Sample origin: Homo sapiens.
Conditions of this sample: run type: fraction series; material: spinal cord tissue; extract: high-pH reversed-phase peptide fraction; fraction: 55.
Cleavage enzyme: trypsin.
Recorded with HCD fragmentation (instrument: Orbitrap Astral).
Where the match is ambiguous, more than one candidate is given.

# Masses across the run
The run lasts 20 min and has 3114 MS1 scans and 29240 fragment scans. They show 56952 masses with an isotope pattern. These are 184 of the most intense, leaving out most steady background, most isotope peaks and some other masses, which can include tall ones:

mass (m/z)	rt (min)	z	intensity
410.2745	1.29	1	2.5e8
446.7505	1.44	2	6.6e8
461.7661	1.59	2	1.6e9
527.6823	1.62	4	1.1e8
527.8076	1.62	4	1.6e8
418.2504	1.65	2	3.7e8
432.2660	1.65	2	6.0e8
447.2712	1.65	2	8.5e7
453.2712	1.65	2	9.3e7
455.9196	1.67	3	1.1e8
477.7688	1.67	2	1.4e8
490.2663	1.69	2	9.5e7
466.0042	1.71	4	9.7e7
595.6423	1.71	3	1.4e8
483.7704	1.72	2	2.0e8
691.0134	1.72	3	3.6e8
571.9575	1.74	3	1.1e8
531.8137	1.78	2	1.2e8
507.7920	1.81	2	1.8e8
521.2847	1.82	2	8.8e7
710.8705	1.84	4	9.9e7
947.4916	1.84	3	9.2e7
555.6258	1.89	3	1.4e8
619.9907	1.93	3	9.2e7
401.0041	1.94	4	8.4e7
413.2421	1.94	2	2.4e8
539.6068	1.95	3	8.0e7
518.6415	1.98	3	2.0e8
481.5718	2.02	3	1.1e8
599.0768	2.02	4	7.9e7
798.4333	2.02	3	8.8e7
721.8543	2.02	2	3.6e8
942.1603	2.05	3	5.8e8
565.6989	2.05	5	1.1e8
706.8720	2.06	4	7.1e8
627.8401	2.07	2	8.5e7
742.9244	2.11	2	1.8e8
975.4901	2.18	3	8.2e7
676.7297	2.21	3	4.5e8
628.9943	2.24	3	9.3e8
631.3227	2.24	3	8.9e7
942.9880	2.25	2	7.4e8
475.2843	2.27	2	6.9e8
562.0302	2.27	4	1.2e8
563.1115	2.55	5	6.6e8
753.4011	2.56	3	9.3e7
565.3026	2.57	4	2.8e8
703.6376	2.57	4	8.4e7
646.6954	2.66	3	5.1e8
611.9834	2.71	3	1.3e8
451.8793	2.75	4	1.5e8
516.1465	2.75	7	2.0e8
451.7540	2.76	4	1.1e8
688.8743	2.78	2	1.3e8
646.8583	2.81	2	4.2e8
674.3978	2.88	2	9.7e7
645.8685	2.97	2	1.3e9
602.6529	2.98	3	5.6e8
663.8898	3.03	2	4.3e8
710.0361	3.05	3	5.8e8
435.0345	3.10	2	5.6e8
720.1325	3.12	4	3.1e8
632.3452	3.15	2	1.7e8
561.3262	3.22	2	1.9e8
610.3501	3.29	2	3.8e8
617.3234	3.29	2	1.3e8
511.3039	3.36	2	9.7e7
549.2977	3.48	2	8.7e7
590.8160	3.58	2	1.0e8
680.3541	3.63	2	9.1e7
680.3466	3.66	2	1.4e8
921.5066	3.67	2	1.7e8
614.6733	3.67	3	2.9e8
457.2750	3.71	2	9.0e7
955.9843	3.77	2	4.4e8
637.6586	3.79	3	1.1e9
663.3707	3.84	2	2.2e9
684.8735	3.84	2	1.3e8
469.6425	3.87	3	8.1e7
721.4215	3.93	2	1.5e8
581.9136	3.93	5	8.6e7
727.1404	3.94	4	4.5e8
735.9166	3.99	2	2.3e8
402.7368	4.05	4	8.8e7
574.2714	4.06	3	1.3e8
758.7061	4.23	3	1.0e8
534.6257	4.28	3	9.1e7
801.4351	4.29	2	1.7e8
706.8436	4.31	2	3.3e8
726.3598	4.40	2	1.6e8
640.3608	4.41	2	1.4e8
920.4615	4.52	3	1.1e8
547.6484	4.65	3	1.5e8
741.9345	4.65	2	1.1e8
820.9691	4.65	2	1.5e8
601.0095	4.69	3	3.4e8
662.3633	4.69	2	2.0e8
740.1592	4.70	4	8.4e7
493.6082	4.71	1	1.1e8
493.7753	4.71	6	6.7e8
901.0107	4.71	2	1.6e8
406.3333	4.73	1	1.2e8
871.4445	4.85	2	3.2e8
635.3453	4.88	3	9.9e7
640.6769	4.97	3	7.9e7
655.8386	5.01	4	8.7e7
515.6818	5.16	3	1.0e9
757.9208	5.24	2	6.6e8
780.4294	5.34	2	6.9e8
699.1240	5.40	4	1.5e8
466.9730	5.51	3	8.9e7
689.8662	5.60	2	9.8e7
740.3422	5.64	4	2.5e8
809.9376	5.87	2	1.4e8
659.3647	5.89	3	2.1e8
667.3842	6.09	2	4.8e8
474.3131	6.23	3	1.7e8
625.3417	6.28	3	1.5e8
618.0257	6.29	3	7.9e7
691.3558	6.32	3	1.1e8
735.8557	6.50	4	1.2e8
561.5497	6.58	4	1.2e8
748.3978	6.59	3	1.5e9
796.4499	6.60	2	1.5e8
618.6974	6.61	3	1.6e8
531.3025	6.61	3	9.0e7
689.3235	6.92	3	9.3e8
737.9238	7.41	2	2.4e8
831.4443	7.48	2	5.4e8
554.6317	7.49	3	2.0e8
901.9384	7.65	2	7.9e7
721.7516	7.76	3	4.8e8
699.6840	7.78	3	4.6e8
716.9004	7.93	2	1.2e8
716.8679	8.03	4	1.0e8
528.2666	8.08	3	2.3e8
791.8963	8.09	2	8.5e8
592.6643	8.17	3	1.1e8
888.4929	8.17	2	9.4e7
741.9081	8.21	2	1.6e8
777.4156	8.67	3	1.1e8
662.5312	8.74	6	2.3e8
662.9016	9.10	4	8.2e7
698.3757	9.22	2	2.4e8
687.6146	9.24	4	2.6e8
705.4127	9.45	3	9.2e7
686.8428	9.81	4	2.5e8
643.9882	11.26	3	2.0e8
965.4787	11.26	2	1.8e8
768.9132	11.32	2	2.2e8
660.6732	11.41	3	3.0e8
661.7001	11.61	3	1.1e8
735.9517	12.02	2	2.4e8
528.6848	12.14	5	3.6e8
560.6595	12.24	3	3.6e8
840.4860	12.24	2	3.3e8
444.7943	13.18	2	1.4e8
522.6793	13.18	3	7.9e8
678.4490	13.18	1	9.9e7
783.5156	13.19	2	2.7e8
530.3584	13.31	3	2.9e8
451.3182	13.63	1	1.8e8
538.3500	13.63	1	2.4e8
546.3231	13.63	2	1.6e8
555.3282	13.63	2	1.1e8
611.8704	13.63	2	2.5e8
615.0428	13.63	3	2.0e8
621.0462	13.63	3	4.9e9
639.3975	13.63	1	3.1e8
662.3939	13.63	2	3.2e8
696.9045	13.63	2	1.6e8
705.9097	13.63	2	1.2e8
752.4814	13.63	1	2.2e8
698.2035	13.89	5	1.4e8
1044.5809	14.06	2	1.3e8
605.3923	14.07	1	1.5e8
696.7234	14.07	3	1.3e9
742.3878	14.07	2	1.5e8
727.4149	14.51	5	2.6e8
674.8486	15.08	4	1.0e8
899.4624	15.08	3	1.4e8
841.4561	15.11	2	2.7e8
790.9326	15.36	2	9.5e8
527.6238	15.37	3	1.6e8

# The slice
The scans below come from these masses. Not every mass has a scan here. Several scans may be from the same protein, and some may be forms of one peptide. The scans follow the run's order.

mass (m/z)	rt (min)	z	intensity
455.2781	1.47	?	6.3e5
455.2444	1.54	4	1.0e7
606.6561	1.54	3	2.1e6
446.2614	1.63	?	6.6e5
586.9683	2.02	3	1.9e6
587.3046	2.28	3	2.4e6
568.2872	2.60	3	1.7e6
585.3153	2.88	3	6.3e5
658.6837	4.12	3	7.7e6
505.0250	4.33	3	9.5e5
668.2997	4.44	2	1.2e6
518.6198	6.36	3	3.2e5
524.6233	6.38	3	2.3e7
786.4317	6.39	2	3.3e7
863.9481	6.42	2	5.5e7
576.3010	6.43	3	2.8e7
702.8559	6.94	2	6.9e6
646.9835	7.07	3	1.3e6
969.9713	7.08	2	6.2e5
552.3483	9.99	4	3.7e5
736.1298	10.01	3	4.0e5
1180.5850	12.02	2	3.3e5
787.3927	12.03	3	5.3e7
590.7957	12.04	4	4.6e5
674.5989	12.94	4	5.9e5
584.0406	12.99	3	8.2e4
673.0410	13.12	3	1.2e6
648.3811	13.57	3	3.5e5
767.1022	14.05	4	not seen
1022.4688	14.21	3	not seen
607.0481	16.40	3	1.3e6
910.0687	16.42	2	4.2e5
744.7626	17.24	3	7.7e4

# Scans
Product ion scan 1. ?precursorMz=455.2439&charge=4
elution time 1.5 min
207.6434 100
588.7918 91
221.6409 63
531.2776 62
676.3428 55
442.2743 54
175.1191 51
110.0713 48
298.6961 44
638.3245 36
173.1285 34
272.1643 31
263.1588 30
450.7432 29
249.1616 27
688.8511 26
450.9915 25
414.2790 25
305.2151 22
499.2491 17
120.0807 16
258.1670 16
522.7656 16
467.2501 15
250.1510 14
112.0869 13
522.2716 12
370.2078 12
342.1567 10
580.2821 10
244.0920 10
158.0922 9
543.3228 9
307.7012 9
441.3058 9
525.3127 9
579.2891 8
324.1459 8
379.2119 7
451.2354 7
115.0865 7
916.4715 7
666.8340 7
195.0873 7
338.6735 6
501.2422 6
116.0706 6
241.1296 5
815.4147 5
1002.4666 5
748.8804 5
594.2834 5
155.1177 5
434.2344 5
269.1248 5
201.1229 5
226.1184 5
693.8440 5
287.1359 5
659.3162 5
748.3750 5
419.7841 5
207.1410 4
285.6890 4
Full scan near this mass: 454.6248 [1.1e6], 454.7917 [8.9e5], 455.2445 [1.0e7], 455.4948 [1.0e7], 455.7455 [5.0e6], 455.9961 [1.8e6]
Annotated peaks: 175.12 y1 +R; 451.24 y3 +FE; 226.12 y3²⁺; 522.27 y4 +A; 579.29 y5 +G; 676.34 y6 +P; 338.67 y6²⁺; 467.25 y8²⁺ +TR; 531.28 y9²⁺ +Q; 588.79 y10²⁺ +D; 638.32 y11²⁺ +V; 688.85 y12²⁺ +T; 442.27 b1 +[TMTpro]-H; 221.64 b1²⁺; 543.32 b2 +T; 272.16 b2²⁺; 379.21 b4²⁺ +VD; 158.09 y1-NH3; 287.14 y2-NH3; 659.32 y6-NH3; 815.41 y7-NH3; 916.47 y8-NH3; 522.77 y9-NH3²⁺; 580.28 y10-NH3²⁺; 525.31 b2-H2O; 263.16 b2-H2O²⁺; 370.21 b4-H2O²⁺; 434.23 b5-H2O²⁺; 414.28 a1; 450.74 precursor-H2O⁴⁺; 450.99 precursor-NH3⁴⁺; 173.13 int(TV-CO); 201.12 int(TV); 244.09 int(DQ); 501.24 int(DQTR); 110.07 Imm-H; 112.09 Imm-R-NH3; 120.08 Imm-F; 305.22 cleaved tag
Peptide matches:
* [TMTpro]-HTVDQTRPGAFER	very high, 99%
From: Prolow-density lipoprotein receptor-related protein 1 (LRP1, Q07954)

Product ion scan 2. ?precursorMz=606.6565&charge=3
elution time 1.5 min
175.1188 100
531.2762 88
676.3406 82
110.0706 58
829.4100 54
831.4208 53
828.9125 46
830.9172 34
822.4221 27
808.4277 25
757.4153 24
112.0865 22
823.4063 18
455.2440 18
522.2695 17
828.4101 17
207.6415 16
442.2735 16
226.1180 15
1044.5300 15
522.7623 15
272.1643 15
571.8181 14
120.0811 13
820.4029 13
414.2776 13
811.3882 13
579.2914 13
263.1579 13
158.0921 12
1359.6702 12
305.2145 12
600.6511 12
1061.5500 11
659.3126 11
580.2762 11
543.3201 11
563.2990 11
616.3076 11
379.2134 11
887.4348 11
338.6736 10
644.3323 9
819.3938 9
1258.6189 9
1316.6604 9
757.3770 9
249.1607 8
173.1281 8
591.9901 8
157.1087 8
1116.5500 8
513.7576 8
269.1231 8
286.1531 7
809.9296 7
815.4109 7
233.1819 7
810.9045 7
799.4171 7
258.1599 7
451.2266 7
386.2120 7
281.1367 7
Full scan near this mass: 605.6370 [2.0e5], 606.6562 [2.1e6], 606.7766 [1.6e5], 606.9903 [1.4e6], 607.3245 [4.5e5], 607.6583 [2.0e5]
The same neutral mass as scan 1, in a different charge state and at about the same time. Recurring here: that scan's y1, y3, y3²⁺, y4, y5, y6, y6²⁺ and y9²⁺.
Annotated peaks: 175.12 y1 +R; 451.23 y3 +FE; 226.12 y3²⁺; 522.27 y4 +A; 579.29 y5 +G; 676.34 y6 +P; 338.67 y6²⁺; 1061.55 y9 +QTR; 531.28 y9²⁺; 442.27 b1 +[TMTpro]-H; 543.32 b2 +T; 272.16 b2²⁺; 757.42 b4 +VD; 379.21 b4²⁺; 571.82 b7²⁺ +QTR; 822.42 b12²⁺; 157.11 y1-H2O; 158.09 y1-NH3; 286.15 y2-H2O; 659.31 y6-NH3; 815.41 y7-NH3; 1044.53 y9-NH3; 522.76 y9-NH3²⁺; 580.28 y10-NH3²⁺; 1258.62 y11-NH3; 1359.67 y12-NH3; 263.16 b2-H2O²⁺; 563.30 b7-NH3²⁺; 414.28 a1; 600.65 precursor-H2O³⁺; 386.21 int(QTR); 110.07 Imm-H; 112.09 Imm-R-NH3; 120.08 Imm-F; 305.21 cleaved tag
Peptide matches:
* [TMTpro]-HTVDQTRPGAFER	very high, 99%
From: Prolow-density lipoprotein receptor-related protein 1 (LRP1, Q07954)

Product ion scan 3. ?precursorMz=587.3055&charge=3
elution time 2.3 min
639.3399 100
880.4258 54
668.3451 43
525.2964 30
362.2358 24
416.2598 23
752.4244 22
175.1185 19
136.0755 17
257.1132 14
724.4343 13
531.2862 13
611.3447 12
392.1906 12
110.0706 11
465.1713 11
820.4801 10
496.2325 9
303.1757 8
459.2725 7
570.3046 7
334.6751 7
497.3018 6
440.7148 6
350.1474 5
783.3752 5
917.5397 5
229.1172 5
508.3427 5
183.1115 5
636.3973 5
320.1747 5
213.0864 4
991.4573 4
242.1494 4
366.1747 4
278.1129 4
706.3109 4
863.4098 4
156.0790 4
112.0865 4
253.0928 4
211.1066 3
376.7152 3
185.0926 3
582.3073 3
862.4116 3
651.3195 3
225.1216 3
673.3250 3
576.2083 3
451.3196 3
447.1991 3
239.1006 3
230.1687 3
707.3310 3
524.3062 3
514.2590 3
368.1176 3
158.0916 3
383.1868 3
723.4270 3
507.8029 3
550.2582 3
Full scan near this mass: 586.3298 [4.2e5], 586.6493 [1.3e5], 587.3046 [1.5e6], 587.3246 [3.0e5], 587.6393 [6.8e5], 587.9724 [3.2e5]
Annotated peaks: 175.12 y1 +R; 303.18 y2 +Q; 416.26 y3 +I; 531.29 y4 +D; 668.35 y5 +H; 334.68 y5²⁺; 783.38 y6 +D; 392.19 y6²⁺; 880.43 y7 +P; 440.71 y7²⁺; 362.24 b1 +[TMTpro]-G; 525.30 b2 +Y; 639.34 b3 +N; 752.42 b4 +L; 158.09 y1-NH3; 514.26 y4-NH3; 651.32 y5-NH3; 383.19 y6-H2O²⁺; 862.41 y7-H2O; 991.46 y8-NH3; 496.23 y8-NH3²⁺; 497.30 a2; 611.34 a3; 185.09 int(PD-CO); 213.09 int(PD); 229.12 int(DI); 242.15 int(LQ); 253.09 int(DH); 278.11 int(YN); 350.15 int(PDH); 366.17 int(HDI); 368.12 int(DHD); 465.17 int(PDHD); 706.31 int(PDHDIQ); 110.07 Imm-H; 112.09 Imm-R-NH3; 136.08 Imm-Y
Peptide matches:
* [TMTpro]-GYNLQPDHDIQR	very high, 99%
From: Ral guanine nucleotide dissociation stimulator-like 2 (RGL2, O15211)

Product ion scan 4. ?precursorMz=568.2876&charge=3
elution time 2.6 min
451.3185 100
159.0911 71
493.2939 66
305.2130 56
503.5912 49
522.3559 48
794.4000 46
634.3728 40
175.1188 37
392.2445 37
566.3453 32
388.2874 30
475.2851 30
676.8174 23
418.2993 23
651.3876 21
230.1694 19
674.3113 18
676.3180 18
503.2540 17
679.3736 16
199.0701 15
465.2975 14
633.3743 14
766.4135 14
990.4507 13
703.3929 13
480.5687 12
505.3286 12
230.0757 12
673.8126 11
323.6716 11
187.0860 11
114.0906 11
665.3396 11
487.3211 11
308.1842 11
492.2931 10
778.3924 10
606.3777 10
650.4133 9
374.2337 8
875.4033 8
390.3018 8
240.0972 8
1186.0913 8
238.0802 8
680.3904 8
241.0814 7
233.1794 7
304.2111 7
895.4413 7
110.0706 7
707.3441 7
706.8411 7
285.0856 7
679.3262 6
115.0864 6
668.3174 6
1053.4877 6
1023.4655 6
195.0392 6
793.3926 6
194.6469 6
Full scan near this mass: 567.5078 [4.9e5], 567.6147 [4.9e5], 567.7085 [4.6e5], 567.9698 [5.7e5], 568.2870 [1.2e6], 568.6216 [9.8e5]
Annotated peaks: 451.32 y1 +K[TMTpro]; 566.35 y2 +D; 680.39 y3 +N; 392.24 b1 +[TMTpro]-S; 493.29 b2 +T; 679.37 b3 +W; 794.40 b4 +D; 1023.47 b6 +ND; 778.39 y4-NH3; 475.29 b2-H2O; 465.30 a2; 159.09 Imm-W; 305.21 cleaved tag
Peptide matches:
* [TMTpro]-STWDNDNDK[TMTpro]	very high, 99%
From: Fibrinogen gamma chain (FGG, P02679)

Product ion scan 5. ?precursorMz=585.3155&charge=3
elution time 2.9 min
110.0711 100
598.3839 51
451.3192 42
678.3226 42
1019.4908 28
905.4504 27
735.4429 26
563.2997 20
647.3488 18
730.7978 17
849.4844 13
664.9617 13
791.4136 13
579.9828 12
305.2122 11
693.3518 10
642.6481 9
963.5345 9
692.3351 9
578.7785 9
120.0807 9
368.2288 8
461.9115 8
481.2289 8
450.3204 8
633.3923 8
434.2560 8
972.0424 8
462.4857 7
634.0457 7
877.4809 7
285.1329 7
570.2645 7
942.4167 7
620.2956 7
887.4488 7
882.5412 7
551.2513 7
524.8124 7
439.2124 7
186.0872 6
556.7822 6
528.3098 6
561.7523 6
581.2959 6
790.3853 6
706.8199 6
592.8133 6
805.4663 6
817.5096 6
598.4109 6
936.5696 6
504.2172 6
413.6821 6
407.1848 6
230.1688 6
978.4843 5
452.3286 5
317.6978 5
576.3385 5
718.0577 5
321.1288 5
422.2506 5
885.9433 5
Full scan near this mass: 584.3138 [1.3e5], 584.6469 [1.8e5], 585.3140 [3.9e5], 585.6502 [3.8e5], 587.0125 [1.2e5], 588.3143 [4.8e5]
Annotated peaks: 451.32 y1 +K[TMTpro]; 598.38 y2 +F; 735.44 y3 +H; 368.23 y3²⁺; 849.48 y4 +N; 963.53 y5 +N; 434.26 b1 +[TMTpro]-E; 563.30 b2 +E; 678.32 b3 +D; 791.41 b4 +L; 905.45 b5 +N; 1019.49 b6 +N; 578.78 b7²⁺ +H; 887.45 b5-H2O; 570.26 b7-NH3²⁺; 285.13 int(HF); 110.07 Imm-H; 120.08 Imm-F; 305.21 cleaved tag
Peptide matches:
* [TMTpro]-EEDLNNHFK[TMTpro]	very high, 99%
From: 3-hydroxyisobutyryl-CoA hydrolase, mitochondrial (HIBCH, Q6NVY1)

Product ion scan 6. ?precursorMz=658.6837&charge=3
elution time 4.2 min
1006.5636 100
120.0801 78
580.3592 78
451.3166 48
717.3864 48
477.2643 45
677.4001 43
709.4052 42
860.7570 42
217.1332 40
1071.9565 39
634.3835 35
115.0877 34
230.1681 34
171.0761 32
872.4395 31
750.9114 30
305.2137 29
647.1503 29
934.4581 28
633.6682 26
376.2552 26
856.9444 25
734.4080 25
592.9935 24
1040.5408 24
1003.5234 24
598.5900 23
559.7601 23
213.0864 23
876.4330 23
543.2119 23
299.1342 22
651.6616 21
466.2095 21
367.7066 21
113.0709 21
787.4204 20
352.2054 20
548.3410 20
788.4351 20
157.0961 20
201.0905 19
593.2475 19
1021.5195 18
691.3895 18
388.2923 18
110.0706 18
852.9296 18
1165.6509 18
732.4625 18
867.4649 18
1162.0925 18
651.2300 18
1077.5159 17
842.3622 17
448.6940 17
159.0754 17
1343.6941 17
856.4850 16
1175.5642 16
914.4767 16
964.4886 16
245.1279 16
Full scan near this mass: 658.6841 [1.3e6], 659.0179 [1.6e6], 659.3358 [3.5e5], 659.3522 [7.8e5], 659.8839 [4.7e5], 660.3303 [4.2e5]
Annotated peaks: none
Peptide matches: unassigned

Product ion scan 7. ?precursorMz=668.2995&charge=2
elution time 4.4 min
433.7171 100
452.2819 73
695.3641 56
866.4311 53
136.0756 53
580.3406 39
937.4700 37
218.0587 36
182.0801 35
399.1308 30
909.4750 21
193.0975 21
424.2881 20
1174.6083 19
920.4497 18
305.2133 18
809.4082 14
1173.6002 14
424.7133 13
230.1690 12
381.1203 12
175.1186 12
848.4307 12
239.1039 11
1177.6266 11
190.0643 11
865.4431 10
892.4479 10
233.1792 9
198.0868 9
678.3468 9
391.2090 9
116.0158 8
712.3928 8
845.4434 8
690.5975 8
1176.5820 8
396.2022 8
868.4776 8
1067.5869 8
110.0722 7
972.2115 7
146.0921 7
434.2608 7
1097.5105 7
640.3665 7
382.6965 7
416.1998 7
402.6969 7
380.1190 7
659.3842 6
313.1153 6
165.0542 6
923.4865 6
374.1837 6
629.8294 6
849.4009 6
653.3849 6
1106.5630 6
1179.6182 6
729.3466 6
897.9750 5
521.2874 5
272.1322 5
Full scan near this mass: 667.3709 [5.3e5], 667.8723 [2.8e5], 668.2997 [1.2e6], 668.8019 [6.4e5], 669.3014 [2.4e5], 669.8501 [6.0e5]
Annotated peaks: 182.08 y1 +Y; 239.10 y2 +G; 399.13 y3 +C[Carbamidomethyl]; 452.28 b1 +[TMTpro]-F; 580.34 b2 +Q; 695.36 b3 +D; 809.41 b4 +N; 866.43 b5 +G; 937.47 b6 +A; 1097.51 b7 +C[Carbamidomethyl]; 381.12 y3-H2O; 678.35 b3-NH3; 848.43 b5-H2O; 849.40 b5-NH3; 920.45 b6-NH3; 424.29 a1; 909.48 a6; 190.06 int(C[Carbamidomethyl]G-CO); 218.06 int(C[Carbamidomethyl]G); 136.08 Imm-Y; 305.21 cleaved tag
Peptide matches:
* [TMTpro]-FQDNGAC[Carbamidomethyl]GY	very high, 99%
From: 1-phosphatidylinositol 4,5-bisphosphate phosphodiesterase delta-1 (PLCD1, P51178)

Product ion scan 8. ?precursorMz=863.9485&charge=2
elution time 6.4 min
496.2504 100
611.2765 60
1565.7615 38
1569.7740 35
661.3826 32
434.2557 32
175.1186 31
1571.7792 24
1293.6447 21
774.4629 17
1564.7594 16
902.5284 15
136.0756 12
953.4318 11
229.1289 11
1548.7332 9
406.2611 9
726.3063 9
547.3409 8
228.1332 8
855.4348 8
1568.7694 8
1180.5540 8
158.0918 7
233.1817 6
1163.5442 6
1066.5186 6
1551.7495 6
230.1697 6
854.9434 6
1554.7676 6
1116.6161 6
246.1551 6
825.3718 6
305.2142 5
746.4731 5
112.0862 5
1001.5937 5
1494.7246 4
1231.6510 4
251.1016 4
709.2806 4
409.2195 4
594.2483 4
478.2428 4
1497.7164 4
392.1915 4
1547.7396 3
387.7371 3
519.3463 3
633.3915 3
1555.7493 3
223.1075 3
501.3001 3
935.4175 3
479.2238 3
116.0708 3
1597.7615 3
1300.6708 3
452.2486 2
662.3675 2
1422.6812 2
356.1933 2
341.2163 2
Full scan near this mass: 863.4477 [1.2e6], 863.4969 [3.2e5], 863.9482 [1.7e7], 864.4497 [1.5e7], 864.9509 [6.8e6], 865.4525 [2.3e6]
Annotated peaks: 175.12 y1 +R; 246.16 y2 +A; 409.22 y3 +Y; 496.25 y4 +S; 611.28 y5 +D; 726.31 y6 +D; 825.37 y7 +V; 953.43 y8 +Q; 1066.52 y9 +I; 1180.55 y10 +N; 1293.64 y11 +L; 434.26 b1 +[TMTpro]-E; 547.34 b2 +L; 661.38 b3 +N; 774.46 b4 +I; 902.53 b5 +Q; 1001.59 b6 +V; 1116.62 b7 +D; 1231.65 b8 +D; 158.09 y1-NH3; 229.13 y2-NH3; 392.19 y3-NH3; 478.24 y4-H2O; 479.22 y4-NH3; 594.25 y5-NH3; 709.28 y6-NH3; 935.42 y8-H2O; 1163.54 y10-NH3; 1300.67 b9-H2O; 406.26 a1; 519.35 a2; 633.39 a3; 746.47 a4; 854.94 precursor-H2O²⁺; 855.43 precursor-NH3²⁺; 223.11 int(SY-CO); 228.13 int(LN); 251.10 int(SY); 341.22 int(LNI); 356.19 int(NIQ); 112.09 Imm-R-NH3; 136.08 Imm-Y; 305.21 cleaved tag
Peptide matches:
* [TMTpro]-ELNIQVDDSYAR	very high, 99%
From: 1-phosphatidylinositol 4,5-bisphosphate phosphodiesterase delta-1 (PLCD1, P51178)

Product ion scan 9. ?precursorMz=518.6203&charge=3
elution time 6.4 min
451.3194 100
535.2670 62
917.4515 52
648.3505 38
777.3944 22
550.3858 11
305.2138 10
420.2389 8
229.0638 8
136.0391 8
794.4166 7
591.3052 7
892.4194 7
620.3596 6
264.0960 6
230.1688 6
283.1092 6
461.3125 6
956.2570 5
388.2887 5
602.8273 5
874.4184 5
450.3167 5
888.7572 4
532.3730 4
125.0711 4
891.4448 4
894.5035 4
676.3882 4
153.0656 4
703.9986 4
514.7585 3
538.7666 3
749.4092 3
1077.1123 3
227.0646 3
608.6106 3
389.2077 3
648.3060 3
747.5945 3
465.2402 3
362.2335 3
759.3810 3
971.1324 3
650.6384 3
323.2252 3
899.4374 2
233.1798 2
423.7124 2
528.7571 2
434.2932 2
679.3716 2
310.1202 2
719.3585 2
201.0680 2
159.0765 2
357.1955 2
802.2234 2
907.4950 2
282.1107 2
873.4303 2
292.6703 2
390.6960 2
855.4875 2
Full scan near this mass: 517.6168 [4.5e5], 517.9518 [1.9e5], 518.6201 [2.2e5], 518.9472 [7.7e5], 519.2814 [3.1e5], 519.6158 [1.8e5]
Annotated peaks: none
Peptide matches: no confident match

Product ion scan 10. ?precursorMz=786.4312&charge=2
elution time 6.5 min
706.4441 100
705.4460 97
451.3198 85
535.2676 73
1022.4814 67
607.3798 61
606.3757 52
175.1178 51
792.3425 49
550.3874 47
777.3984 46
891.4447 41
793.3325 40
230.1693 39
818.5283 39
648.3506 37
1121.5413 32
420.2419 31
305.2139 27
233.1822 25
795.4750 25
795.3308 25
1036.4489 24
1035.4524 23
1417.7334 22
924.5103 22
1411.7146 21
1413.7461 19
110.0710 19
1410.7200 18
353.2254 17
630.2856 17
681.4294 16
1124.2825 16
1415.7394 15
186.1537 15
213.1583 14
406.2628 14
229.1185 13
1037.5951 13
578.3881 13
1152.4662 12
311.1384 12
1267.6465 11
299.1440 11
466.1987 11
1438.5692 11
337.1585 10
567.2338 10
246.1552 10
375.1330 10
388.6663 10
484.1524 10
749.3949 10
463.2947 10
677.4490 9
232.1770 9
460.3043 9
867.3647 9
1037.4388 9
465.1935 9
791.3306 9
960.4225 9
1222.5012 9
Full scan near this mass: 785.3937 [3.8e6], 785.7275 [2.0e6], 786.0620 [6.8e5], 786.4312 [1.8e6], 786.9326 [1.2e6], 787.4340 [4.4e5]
Annotated peaks: 451.32 y1 +K[TMTpro]; 550.39 y2 +V; 681.43 y3 +M; 795.48 y4 +N; 924.51 y5 +E; 1037.60 y6 +I; 420.24 b1 +[TMTpro]-D; 535.27 b2 +D; 648.35 b3 +I; 777.40 b4 +E; 891.44 b5 +N; 1022.48 b6 +M; 1121.54 b7 +V; 749.39 a4; 375.13 int(ENM); 305.21 cleaved tag
Peptide matches:
* [TMTpro]-DDIENMVK[TMTpro]	very high, 99%
From: Stress-70 protein, mitochondrial (HSPA9, P38646)

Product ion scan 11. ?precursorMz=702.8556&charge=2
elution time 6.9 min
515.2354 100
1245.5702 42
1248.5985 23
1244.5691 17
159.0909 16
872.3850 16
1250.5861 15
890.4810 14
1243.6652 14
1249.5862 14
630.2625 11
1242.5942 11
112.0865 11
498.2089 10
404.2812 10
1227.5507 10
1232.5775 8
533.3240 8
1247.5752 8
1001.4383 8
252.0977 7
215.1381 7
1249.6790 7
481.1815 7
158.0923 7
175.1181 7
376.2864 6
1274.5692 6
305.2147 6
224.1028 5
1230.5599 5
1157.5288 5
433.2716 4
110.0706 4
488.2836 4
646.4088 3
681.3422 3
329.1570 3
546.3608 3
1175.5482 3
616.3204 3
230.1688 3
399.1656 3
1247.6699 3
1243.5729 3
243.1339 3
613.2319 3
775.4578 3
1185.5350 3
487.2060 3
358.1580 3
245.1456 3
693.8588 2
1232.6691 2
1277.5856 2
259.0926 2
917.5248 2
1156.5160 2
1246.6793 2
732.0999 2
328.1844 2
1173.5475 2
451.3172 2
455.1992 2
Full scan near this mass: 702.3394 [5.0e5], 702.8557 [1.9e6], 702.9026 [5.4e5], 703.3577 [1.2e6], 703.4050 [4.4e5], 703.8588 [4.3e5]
Annotated peaks: 175.12 y1 +R; 329.16 y3 +N[Ammonia-loss]G; 515.24 y4 +W; 630.26 y5 +D; 872.39 y7 +LE; 1001.44 y8 +E; 404.28 b1 +[TMTpro]-V; 533.32 b2 +E; 646.41 b3 +L; 775.46 b4 +E; 890.48 b5 +D; 158.09 y1-NH3; 498.21 y4-NH3; 613.23 y5-NH3; 376.29 a1; 693.86 precursor-H2O²⁺; 215.14 int(EL-CO); 243.13 int(EL); 358.16 int(LED); 487.21 int(ELED); 112.09 Imm-R-NH3; 159.09 Imm-W; 305.21 cleaved tag
Peptide matches:
* [TMTpro]-VELEDWN[Ammonia-loss]GR	moderate, 70%
From: Fibrinogen gamma chain (FGG, P02679), if the peptide is right

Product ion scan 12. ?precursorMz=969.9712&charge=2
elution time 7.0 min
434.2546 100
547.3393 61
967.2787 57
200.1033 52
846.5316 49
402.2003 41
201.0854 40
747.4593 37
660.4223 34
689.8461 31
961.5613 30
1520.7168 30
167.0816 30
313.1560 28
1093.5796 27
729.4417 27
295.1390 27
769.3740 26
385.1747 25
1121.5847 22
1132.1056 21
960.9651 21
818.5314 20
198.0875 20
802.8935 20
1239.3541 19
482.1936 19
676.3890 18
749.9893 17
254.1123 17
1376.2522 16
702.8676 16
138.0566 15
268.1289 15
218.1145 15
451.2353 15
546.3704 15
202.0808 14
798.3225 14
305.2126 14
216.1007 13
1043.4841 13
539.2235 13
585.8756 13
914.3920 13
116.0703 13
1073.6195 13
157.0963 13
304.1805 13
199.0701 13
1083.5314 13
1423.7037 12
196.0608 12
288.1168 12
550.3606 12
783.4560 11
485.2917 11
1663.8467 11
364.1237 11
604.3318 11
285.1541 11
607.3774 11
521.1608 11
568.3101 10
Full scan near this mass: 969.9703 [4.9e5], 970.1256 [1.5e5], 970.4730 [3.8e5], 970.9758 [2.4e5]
Annotated peaks: 218.11 y2 +QA; 402.20 y4 +PS; 434.25 b1 +[TMTpro]-E; 547.34 b2 +I; 660.42 b3 +L; 747.46 b4 +S; 846.53 b5 +V; 961.56 b6 +D; 1121.58 b7 +C[Carbamidomethyl]; 1423.70 b10 +STN; 200.10 y2-H2O; 201.09 y2-NH3; 288.12 y3-NH3; 385.17 y4-NH3; 729.44 b4-H2O; 1520.72 b11-NH3; 818.53 a5; 960.97 precursor-H2O²⁺; 305.21 cleaved tag
Peptide matches:
* [TMTpro]-EILSVDC[Carbamidomethyl]STNNPSQA	very high, 99%
From: Clusterin (CLU, P10909)

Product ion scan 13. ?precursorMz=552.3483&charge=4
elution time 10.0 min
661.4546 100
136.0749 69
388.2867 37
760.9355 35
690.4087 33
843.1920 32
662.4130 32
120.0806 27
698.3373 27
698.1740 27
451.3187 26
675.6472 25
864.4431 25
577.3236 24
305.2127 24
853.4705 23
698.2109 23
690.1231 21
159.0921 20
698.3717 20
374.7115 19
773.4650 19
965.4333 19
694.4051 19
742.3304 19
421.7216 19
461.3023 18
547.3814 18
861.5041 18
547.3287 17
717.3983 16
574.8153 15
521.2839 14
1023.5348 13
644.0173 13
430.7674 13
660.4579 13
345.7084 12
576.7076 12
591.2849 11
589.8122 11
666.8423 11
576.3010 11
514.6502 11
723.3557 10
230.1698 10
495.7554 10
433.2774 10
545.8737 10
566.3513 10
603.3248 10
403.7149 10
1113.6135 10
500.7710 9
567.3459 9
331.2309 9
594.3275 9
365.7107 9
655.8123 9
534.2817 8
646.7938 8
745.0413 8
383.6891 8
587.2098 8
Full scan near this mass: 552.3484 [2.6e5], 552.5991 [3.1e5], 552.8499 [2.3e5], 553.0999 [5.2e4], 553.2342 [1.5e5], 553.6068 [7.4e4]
Annotated peaks: 451.32 y1 +K[TMTpro]; 661.45 y3 +PL; 331.23 y3²⁺; 547.38 y4²⁺ +K[TMTpro]; 577.32 b3 +[TMTpro]-QSG; 690.41 b4 +L; 853.47 b5 +Y; 1113.61 b7 +FI; 773.47 b8²⁺ +K[TMTpro]; 662.41 a4; 120.08 Imm-F; 136.07 Imm-Y; 305.21 cleaved tag
Peptide matches:
* [TMTpro]-QSGLYFIK[TMTpro]PLK[TMTpro]	very high, 99%
From: Fibrinogen gamma chain (FGG, P02679)

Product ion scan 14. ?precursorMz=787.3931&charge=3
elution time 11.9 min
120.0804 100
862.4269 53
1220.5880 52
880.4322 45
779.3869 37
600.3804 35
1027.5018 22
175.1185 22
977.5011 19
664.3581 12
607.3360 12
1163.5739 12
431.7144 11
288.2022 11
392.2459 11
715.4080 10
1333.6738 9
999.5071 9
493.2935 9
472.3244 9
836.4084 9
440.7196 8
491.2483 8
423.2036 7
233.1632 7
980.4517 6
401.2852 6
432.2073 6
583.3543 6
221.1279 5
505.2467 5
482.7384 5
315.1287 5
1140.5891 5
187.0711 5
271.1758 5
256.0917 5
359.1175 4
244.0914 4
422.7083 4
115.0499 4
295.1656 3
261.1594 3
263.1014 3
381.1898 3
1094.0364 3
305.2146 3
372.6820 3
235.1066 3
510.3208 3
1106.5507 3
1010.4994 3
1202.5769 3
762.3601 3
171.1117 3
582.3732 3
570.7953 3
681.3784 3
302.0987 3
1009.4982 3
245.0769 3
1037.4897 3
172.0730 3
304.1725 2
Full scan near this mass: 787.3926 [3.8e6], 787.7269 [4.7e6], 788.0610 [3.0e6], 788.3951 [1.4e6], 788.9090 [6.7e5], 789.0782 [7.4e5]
Annotated peaks: 175.12 y1 +R; 288.20 y2 +L; 401.29 y3 +L; 472.32 y4 +A; 600.38 y5 +Q; 715.41 y6 +D; 977.50 y8 +DF; 1106.55 y9 +E; 1163.57 y10 +G; 1220.59 y11 +G; 1333.67 y12 +L; 392.25 b1 +[TMTpro]-S; 493.29 b2 +T; 607.34 b3 +N; 664.36 b4 +G; 779.39 b5 +D; 880.43 b6 +T; 1027.50 b7 +F; 1140.59 b8 +L; 271.18 y2-NH3; 583.35 y5-NH3; 1202.58 y11-H2O; 762.36 b5-NH3; 862.43 b6-H2O; 1009.50 b7-H2O; 999.51 a7; 115.05 int(GG); 171.11 int(LG); 172.07 int(NG); 187.07 int(GE); 233.16 int(FL-CO); 235.11 int(DF-CO); 244.09 int(DQ); 245.08 int(ED); 261.16 int(FL); 263.10 int(DF); 302.10 int(GED); 315.13 int(DQA); 359.12 int(GGED); 120.08 Imm-F; 305.21 cleaved tag; 1010.50 b7-H2O isotope
Peptide matches:
* [TMTpro]-STNGDTFLGGEDFDQALLR	very high, 99%
From: Stress-70 protein, mitochondrial (HSPA9, P38646)

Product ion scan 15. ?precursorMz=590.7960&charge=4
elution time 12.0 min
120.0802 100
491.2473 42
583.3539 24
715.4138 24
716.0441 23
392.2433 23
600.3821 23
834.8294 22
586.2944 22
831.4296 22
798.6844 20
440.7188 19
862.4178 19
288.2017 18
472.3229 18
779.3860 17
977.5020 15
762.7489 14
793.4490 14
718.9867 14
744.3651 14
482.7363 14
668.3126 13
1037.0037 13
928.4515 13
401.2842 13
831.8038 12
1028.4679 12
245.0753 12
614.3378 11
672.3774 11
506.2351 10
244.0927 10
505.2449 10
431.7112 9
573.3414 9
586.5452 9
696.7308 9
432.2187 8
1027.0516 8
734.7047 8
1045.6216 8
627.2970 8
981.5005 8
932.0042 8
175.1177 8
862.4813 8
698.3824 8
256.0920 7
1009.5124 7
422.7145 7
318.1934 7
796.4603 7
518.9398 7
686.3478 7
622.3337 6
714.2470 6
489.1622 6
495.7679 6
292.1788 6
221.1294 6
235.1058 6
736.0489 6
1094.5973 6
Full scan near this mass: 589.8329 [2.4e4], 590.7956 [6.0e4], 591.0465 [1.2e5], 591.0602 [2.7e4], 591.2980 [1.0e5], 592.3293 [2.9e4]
Same neutral mass as scan 14, in a different charge state and at about the same time. The peaks in common include that scan's b5, y1, y2, y3, y4, y5, y6 and y8.
Annotated peaks: 175.12 y1 +R; 288.20 y2 +L; 401.28 y3 +L; 472.32 y4 +A; 600.38 y5 +Q; 715.41 y6 +D; 862.48 y7 +F; 977.50 y8 +D; 392.24 b1 +[TMTpro]-S; 779.39 b5; 583.35 y5-NH3; 292.18 y5-NH3²⁺; 698.38 y6-NH3; 862.42 b6-H2O; 586.29 precursor-H2O⁴⁺; 586.55 precursor-NH3⁴⁺; 244.09 int(DQ); 245.08 int(ED); 120.08 Imm-F
Peptide matches:
* [TMTpro]-STNGDTFLGGEDFDQALLR	very high, 99%
From: Stress-70 protein, mitochondrial (HSPA9, P38646)

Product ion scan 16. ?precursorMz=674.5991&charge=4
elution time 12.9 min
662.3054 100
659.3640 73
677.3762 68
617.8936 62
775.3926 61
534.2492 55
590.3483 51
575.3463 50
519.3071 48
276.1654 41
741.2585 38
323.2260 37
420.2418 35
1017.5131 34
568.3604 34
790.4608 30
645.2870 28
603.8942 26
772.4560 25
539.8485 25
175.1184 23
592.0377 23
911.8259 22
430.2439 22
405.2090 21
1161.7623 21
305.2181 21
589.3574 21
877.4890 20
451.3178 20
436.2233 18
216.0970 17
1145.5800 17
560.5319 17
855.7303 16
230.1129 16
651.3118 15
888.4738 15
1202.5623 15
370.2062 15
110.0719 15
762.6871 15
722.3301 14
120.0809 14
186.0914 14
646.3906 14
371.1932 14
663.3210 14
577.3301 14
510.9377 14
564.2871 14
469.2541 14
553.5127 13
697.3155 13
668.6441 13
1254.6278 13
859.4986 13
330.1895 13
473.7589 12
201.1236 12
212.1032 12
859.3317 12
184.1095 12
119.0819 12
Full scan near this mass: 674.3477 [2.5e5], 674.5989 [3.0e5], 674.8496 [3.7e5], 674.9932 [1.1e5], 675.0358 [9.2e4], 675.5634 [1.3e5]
Annotated peaks: 175.12 y1 +R; 276.17 y2 +T; 405.21 y3 +E; 534.25 y4 +E; 662.31 y5 +Q; 775.39 y6 +L; 888.47 y7 +L; 1017.51 y8 +E; 1145.58 y9 +Q; 420.24 b1 +[TMTpro]-D; 519.31 b2 +V; 590.35 b3 +A; 677.38 b4 +S; 790.46 b5 +L; 877.49 b6 +S; 645.29 y5-NH3; 436.22 y7-NH3²⁺; 564.29 y9-H2O²⁺; 659.36 b4-H2O; 772.46 b5-H2O; 201.12 int(SL); 212.10 int(TQ-H2O); 216.10 int(SQ); 230.11 int(TQ); 370.21 int(QLQ); 371.19 int(QEL)
Peptide matches:
* [TMTpro]-DVASLSSQLQDTQELLQEETR as its M+1 isotope	very high, 99%
From: Myosin-11 (MYH11, P35749)

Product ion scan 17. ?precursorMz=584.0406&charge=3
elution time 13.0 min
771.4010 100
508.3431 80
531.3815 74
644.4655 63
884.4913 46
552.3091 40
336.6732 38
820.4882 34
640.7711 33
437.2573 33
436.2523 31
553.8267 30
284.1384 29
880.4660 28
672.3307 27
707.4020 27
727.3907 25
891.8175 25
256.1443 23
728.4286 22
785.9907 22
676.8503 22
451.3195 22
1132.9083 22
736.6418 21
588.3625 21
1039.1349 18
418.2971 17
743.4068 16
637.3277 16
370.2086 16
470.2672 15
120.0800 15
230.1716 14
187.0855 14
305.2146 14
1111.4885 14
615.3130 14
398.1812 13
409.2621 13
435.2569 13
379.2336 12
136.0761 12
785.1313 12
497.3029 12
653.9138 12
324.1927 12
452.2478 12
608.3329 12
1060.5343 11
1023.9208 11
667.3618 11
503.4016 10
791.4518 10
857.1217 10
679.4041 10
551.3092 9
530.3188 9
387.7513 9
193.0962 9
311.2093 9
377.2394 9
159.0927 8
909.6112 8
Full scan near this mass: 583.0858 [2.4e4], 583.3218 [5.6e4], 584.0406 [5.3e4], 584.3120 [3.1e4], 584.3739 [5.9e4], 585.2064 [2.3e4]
Annotated peaks: 451.32 y1 +K[TMTpro]; 508.34 y2 +G; 728.43 y4 +GY; 553.83 y8²⁺; 418.30 b1 +[TMTpro]-L; 531.38 b2 +I; 644.47 b3 +I; 909.61 b6 +PPA; 379.23 int(IPPA); 436.25 int(PPALG); 136.08 Imm-Y; 305.21 cleaved tag
Peptide matches:
* [TMTpro]-LIIPPALGYGK[TMTpro]	very high, 99%
From: Peptidyl-prolyl cis-trans isomerase FKBP14 (FKBP14, Q9NWM8)

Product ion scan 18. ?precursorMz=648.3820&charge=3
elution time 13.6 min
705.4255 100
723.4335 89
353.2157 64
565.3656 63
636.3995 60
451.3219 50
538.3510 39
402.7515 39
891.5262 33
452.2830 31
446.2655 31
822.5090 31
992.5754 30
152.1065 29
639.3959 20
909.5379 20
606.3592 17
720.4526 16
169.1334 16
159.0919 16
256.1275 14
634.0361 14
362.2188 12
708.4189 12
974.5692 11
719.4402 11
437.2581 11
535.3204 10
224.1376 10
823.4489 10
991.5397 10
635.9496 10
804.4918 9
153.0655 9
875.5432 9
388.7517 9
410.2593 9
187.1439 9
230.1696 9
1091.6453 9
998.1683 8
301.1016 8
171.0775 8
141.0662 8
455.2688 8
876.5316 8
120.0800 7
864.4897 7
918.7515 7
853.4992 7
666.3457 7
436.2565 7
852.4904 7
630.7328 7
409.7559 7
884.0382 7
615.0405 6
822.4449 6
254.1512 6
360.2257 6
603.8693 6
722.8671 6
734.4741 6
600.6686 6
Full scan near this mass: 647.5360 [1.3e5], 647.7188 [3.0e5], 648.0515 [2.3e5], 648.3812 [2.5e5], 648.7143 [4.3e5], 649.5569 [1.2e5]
Annotated peaks: 451.32 y1 +K[TMTpro]; 538.35 y2 +S; 446.27 y9³⁺; 436.26 b1 +[TMTpro]-M; 535.32 b2 +V; 606.36 b3 +A; 719.44 b4 +I; 875.54 b6 +VG; 159.09 Imm-W
Peptide matches:
* [TMTpro]-MVAIVGLTQ[Deamidated]WSK[TMTpro] as its M+1 isotope	moderate, 65%
* [TMTpro]-MVAIVGLTQWSK[TMTpro] as its M+2 isotope	very low, 10%
Deamidation and a 13C precursor both add about 1 Da.
From: Regulating synaptic membrane exocytosis protein 3 (RIMS3, Q9UJD0), if the peptide is right

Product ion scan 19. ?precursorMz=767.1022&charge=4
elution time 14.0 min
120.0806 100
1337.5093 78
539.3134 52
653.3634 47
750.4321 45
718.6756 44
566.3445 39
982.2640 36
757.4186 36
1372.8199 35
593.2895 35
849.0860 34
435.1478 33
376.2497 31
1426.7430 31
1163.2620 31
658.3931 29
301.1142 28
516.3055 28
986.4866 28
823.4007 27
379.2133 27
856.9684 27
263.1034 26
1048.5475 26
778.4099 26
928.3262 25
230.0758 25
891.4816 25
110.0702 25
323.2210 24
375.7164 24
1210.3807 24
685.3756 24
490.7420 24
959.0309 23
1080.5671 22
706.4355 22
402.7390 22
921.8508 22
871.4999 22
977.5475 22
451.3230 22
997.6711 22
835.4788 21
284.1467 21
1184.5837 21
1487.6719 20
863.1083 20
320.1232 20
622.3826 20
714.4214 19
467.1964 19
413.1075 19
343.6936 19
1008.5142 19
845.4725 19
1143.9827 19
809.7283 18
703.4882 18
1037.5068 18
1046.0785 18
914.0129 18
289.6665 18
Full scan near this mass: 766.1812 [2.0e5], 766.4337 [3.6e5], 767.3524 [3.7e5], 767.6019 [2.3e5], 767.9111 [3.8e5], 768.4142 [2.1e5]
Annotated peaks: 451.32 y1 +K[TMTpro]; 566.34 y2 +D; 750.43 y4 +PS; 375.72 y4²⁺; 490.74 y6²⁺ +DD; 1037.51 y7 +G; 1184.58 y8 +F; 376.25 b1 +[TMTpro]-A; 539.31 b2 +Y; 757.42 b4 +FA; 986.49 b7 +GGD; 658.39 a3; 230.08 int(GGD); 301.11 int(AGGD); 320.12 int(FDG); 435.15 int(DGFD); 120.08 Imm-F
Peptide matches:
* [TMTpro]-AYFAGGDAGDAFDGFDFGDDPSDK[TMTpro]	high, 90%
From: Fibrinogen gamma chain (FGG, P02679)

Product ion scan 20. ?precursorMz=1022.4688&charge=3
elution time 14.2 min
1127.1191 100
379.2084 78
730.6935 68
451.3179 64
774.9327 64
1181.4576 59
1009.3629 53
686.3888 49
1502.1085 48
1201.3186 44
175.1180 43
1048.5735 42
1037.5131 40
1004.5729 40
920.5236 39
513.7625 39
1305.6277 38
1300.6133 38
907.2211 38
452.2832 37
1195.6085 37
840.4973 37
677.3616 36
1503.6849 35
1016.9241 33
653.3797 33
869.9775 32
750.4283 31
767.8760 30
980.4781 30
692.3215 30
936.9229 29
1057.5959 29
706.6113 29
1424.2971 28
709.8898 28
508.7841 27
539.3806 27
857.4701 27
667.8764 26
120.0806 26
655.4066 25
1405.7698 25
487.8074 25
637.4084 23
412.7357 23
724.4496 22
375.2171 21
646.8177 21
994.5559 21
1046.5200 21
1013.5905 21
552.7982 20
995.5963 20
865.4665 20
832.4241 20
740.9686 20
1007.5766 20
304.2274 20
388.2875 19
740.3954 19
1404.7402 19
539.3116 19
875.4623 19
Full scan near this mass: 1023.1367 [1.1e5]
Same neutral mass as scan 19, in a different charge state and at about the same time. Shared peaks include scan 19's b2, y1, y4 and y7.
Annotated peaks: 451.32 y1 +K[TMTpro]; 653.38 y3 +SD; 750.43 y4 +P; 865.47 y5 +D; 980.48 y6 +D; 1037.51 y7 +G; 1503.68 y11; 539.31 b2 +[TMTpro]-AY; 686.39 b3 +F; 1300.61 b11; 120.08 Imm-F
Peptide matches:
* [TMTpro]-AYFAGGDAGDAFDGFDFGDDPSDK[TMTpro]	high, 90%
From: Fibrinogen gamma chain (FGG, P02679)

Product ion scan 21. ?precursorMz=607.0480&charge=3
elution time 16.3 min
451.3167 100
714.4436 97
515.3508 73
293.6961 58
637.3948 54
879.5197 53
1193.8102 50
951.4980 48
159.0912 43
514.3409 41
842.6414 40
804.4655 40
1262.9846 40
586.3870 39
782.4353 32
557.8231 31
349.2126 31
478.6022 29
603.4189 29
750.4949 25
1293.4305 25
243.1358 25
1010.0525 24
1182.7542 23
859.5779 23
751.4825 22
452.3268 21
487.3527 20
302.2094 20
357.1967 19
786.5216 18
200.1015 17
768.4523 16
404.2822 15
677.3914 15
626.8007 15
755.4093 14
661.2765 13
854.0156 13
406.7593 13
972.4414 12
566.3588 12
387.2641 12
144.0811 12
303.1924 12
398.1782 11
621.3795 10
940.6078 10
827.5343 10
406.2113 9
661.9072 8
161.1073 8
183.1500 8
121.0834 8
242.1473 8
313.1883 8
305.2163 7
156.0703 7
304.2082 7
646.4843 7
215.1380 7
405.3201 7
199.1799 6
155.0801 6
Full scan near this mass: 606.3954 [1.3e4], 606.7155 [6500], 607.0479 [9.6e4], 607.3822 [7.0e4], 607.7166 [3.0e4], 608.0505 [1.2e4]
Annotated peaks: 451.32 y1 +K[TMTpro]; 637.39 y2 +W; 750.49 y3 +L; 879.52 y4 +E; 515.35 b2 +[TMTpro]-PI; 586.39 b3 +A; 714.44 b4 +Q; 827.53 b5 +L; 940.61 b6 +L; 1182.75 b8 +EL; 487.35 a2; 313.19 int(IAQ); 159.09 Imm-W
Peptide matches:
* [TMTpro]-PIAQLLELWK[TMTpro]	very high, 99%
From: a variant or close relative of Ribosomal protein S6 kinase alpha-3 (RPS6KA3, P51812)

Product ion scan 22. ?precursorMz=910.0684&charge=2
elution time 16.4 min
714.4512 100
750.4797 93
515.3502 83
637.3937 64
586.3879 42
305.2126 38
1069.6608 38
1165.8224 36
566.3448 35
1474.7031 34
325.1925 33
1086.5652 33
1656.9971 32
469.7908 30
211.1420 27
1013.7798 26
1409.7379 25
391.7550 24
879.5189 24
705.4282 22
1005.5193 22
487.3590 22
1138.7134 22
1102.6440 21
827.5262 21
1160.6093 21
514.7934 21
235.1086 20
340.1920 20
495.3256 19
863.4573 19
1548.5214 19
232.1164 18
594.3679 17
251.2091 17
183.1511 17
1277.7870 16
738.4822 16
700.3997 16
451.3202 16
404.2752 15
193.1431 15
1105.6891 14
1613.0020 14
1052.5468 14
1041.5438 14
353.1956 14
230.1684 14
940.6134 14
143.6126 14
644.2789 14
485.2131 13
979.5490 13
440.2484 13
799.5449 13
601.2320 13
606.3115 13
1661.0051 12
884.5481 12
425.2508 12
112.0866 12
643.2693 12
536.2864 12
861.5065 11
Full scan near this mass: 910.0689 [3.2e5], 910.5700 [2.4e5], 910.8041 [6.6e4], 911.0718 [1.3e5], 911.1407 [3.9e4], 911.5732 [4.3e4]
The same neutral mass as scan 21, at another charge and at about the same time. Shared peaks include scan 21's b3, b4, b5, b6, y1, y2, y3 and y4.
Annotated peaks: 451.32 y1 +K[TMTpro]; 637.39 y2 +W; 750.48 y3 +L; 879.52 y4 +E; 1105.69 y6 +LL; 515.35 b2 +[TMTpro]-PI; 586.39 b3 +A; 714.45 b4 +Q; 827.53 b5 +L; 940.61 b6 +L; 1069.66 b7 +E; 861.51 y4-H2O; 487.36 a2; 305.21 cleaved tag
Peptide matches:
* [TMTpro]-PIAQLLELWK[TMTpro]	very high, 99%
From: a variant or close relative of Ribosomal protein S6 kinase alpha-3 (RPS6KA3, P51812)

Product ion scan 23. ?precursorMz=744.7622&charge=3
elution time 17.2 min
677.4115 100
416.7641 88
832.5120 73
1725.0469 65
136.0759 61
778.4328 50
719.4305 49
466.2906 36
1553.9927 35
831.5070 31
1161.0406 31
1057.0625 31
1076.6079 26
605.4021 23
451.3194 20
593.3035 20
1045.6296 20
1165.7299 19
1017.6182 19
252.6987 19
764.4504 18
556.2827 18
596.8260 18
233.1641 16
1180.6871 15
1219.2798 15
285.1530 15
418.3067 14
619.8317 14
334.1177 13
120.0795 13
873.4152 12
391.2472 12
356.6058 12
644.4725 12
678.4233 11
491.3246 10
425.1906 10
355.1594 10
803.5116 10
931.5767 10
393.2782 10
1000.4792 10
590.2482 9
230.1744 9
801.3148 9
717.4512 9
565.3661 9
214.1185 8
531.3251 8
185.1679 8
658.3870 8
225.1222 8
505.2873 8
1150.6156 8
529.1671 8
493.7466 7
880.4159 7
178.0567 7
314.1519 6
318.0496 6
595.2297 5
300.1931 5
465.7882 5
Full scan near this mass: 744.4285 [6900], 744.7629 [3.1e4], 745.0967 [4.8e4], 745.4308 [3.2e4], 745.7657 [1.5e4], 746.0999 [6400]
Annotated peaks: 451.32 y1 +K[TMTpro]; 677.41 y3 +PE; 764.45 y4 +S; 491.32 b2 +[TMTpro]-SV; 719.43 b4 +LD; 832.51 b5 +L; 931.58 b6 +V; 1045.63 b7 +N; 120.08 Imm-F; 136.08 Imm-Y
Peptide matches:
* [TMTpro]-SVLDLVNYFLSPEK[TMTpro]	very high, 99%
From: Ubiquitin carboxyl-terminal hydrolase 35 (USP35, Q9P2H5)

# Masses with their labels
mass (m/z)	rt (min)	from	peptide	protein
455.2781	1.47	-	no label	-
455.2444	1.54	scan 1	[TMTpro]-HTVDQTRPGAFER	LRP1
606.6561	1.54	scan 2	[TMTpro]-HTVDQTRPGAFER	LRP1
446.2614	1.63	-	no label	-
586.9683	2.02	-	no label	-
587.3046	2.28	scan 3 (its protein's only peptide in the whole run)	[TMTpro]-GYNLQPDHDIQR	RGL2 (rests on one peptide)
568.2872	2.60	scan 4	[TMTpro]-STWDNDNDK[TMTpro]	FGG
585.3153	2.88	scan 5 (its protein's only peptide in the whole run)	[TMTpro]-EEDLNNHFK[TMTpro]	HIBCH (rests on one peptide)
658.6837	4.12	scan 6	no label	-
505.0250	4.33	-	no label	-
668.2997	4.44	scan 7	[TMTpro]-FQDNGAC[Carbamidomethyl]GY	PLCD1
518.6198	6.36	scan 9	no label	-
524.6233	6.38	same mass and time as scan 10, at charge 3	[TMTpro]-DDIENMVK[TMTpro]	HSPA9
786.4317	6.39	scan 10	[TMTpro]-DDIENMVK[TMTpro]	HSPA9
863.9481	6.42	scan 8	[TMTpro]-ELNIQVDDSYAR	PLCD1
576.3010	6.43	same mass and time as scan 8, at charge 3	[TMTpro]-ELNIQVDDSYAR	PLCD1
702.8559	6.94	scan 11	[TMTpro]-VELEDWN[Ammonia-loss]GR (uncertain)	FGG, if the peptide is right
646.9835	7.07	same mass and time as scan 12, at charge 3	[TMTpro]-EILSVDC[Carbamidomethyl]STNNPSQA	CLU
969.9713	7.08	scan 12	[TMTpro]-EILSVDC[Carbamidomethyl]STNNPSQA	CLU
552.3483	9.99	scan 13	[TMTpro]-QSGLYFIK[TMTpro]PLK[TMTpro]	FGG
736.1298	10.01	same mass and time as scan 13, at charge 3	[TMTpro]-QSGLYFIK[TMTpro]PLK[TMTpro]	FGG
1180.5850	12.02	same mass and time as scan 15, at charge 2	[TMTpro]-STNGDTFLGGEDFDQALLR	HSPA9
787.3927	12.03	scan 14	[TMTpro]-STNGDTFLGGEDFDQALLR	HSPA9
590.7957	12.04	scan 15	[TMTpro]-STNGDTFLGGEDFDQALLR	HSPA9
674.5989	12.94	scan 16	[TMTpro]-DVASLSSQLQDTQELLQEETR as its M+1 isotope	MYH11
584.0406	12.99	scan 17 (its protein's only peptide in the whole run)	[TMTpro]-LIIPPALGYGK[TMTpro]	FKBP14 (rests on one peptide)
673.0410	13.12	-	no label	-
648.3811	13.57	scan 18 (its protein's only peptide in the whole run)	[TMTpro]-MVAIVGLTQ[Deamidated]WSK[TMTpro] as its M+1 isotope (uncertain)	RIMS3, if the peptide is right (rests on one peptide)
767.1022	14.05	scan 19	[TMTpro]-AYFAGGDAGDAFDGFDFGDDPSDK[TMTpro]	FGG
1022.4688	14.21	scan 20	[TMTpro]-AYFAGGDAGDAFDGFDFGDDPSDK[TMTpro]	FGG
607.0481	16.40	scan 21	[TMTpro]-PIAQLLELWK[TMTpro]	a variant or close relative of RPS6KA3
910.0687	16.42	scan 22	[TMTpro]-PIAQLLELWK[TMTpro]	a variant or close relative of RPS6KA3
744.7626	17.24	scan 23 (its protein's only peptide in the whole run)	[TMTpro]-SVLDLVNYFLSPEK[TMTpro]	USP35 (rests on one peptide)

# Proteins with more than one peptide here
- Scans 4, 13, 19 and 20: 3 peptides of Fibrinogen gamma chain (FGG, P02679). These scans cover residues 189-199, 305-328 and 339-347 of its 453 residues. Scan 11 may belong here too.
- Scans 7 and 8: 2 peptides of 1-phosphatidylinositol 4,5-bisphosphate phosphodiesterase delta-1 (PLCD1, P51178). These scans cover residues 171-182 and 593-601 of its 756 residues.
- Scans 10, 14 and 15: 2 peptides of Stress-70 protein, mitochondrial (HSPA9, P38646). These scans cover residues 266-284 and 556-563 of its 679 residues.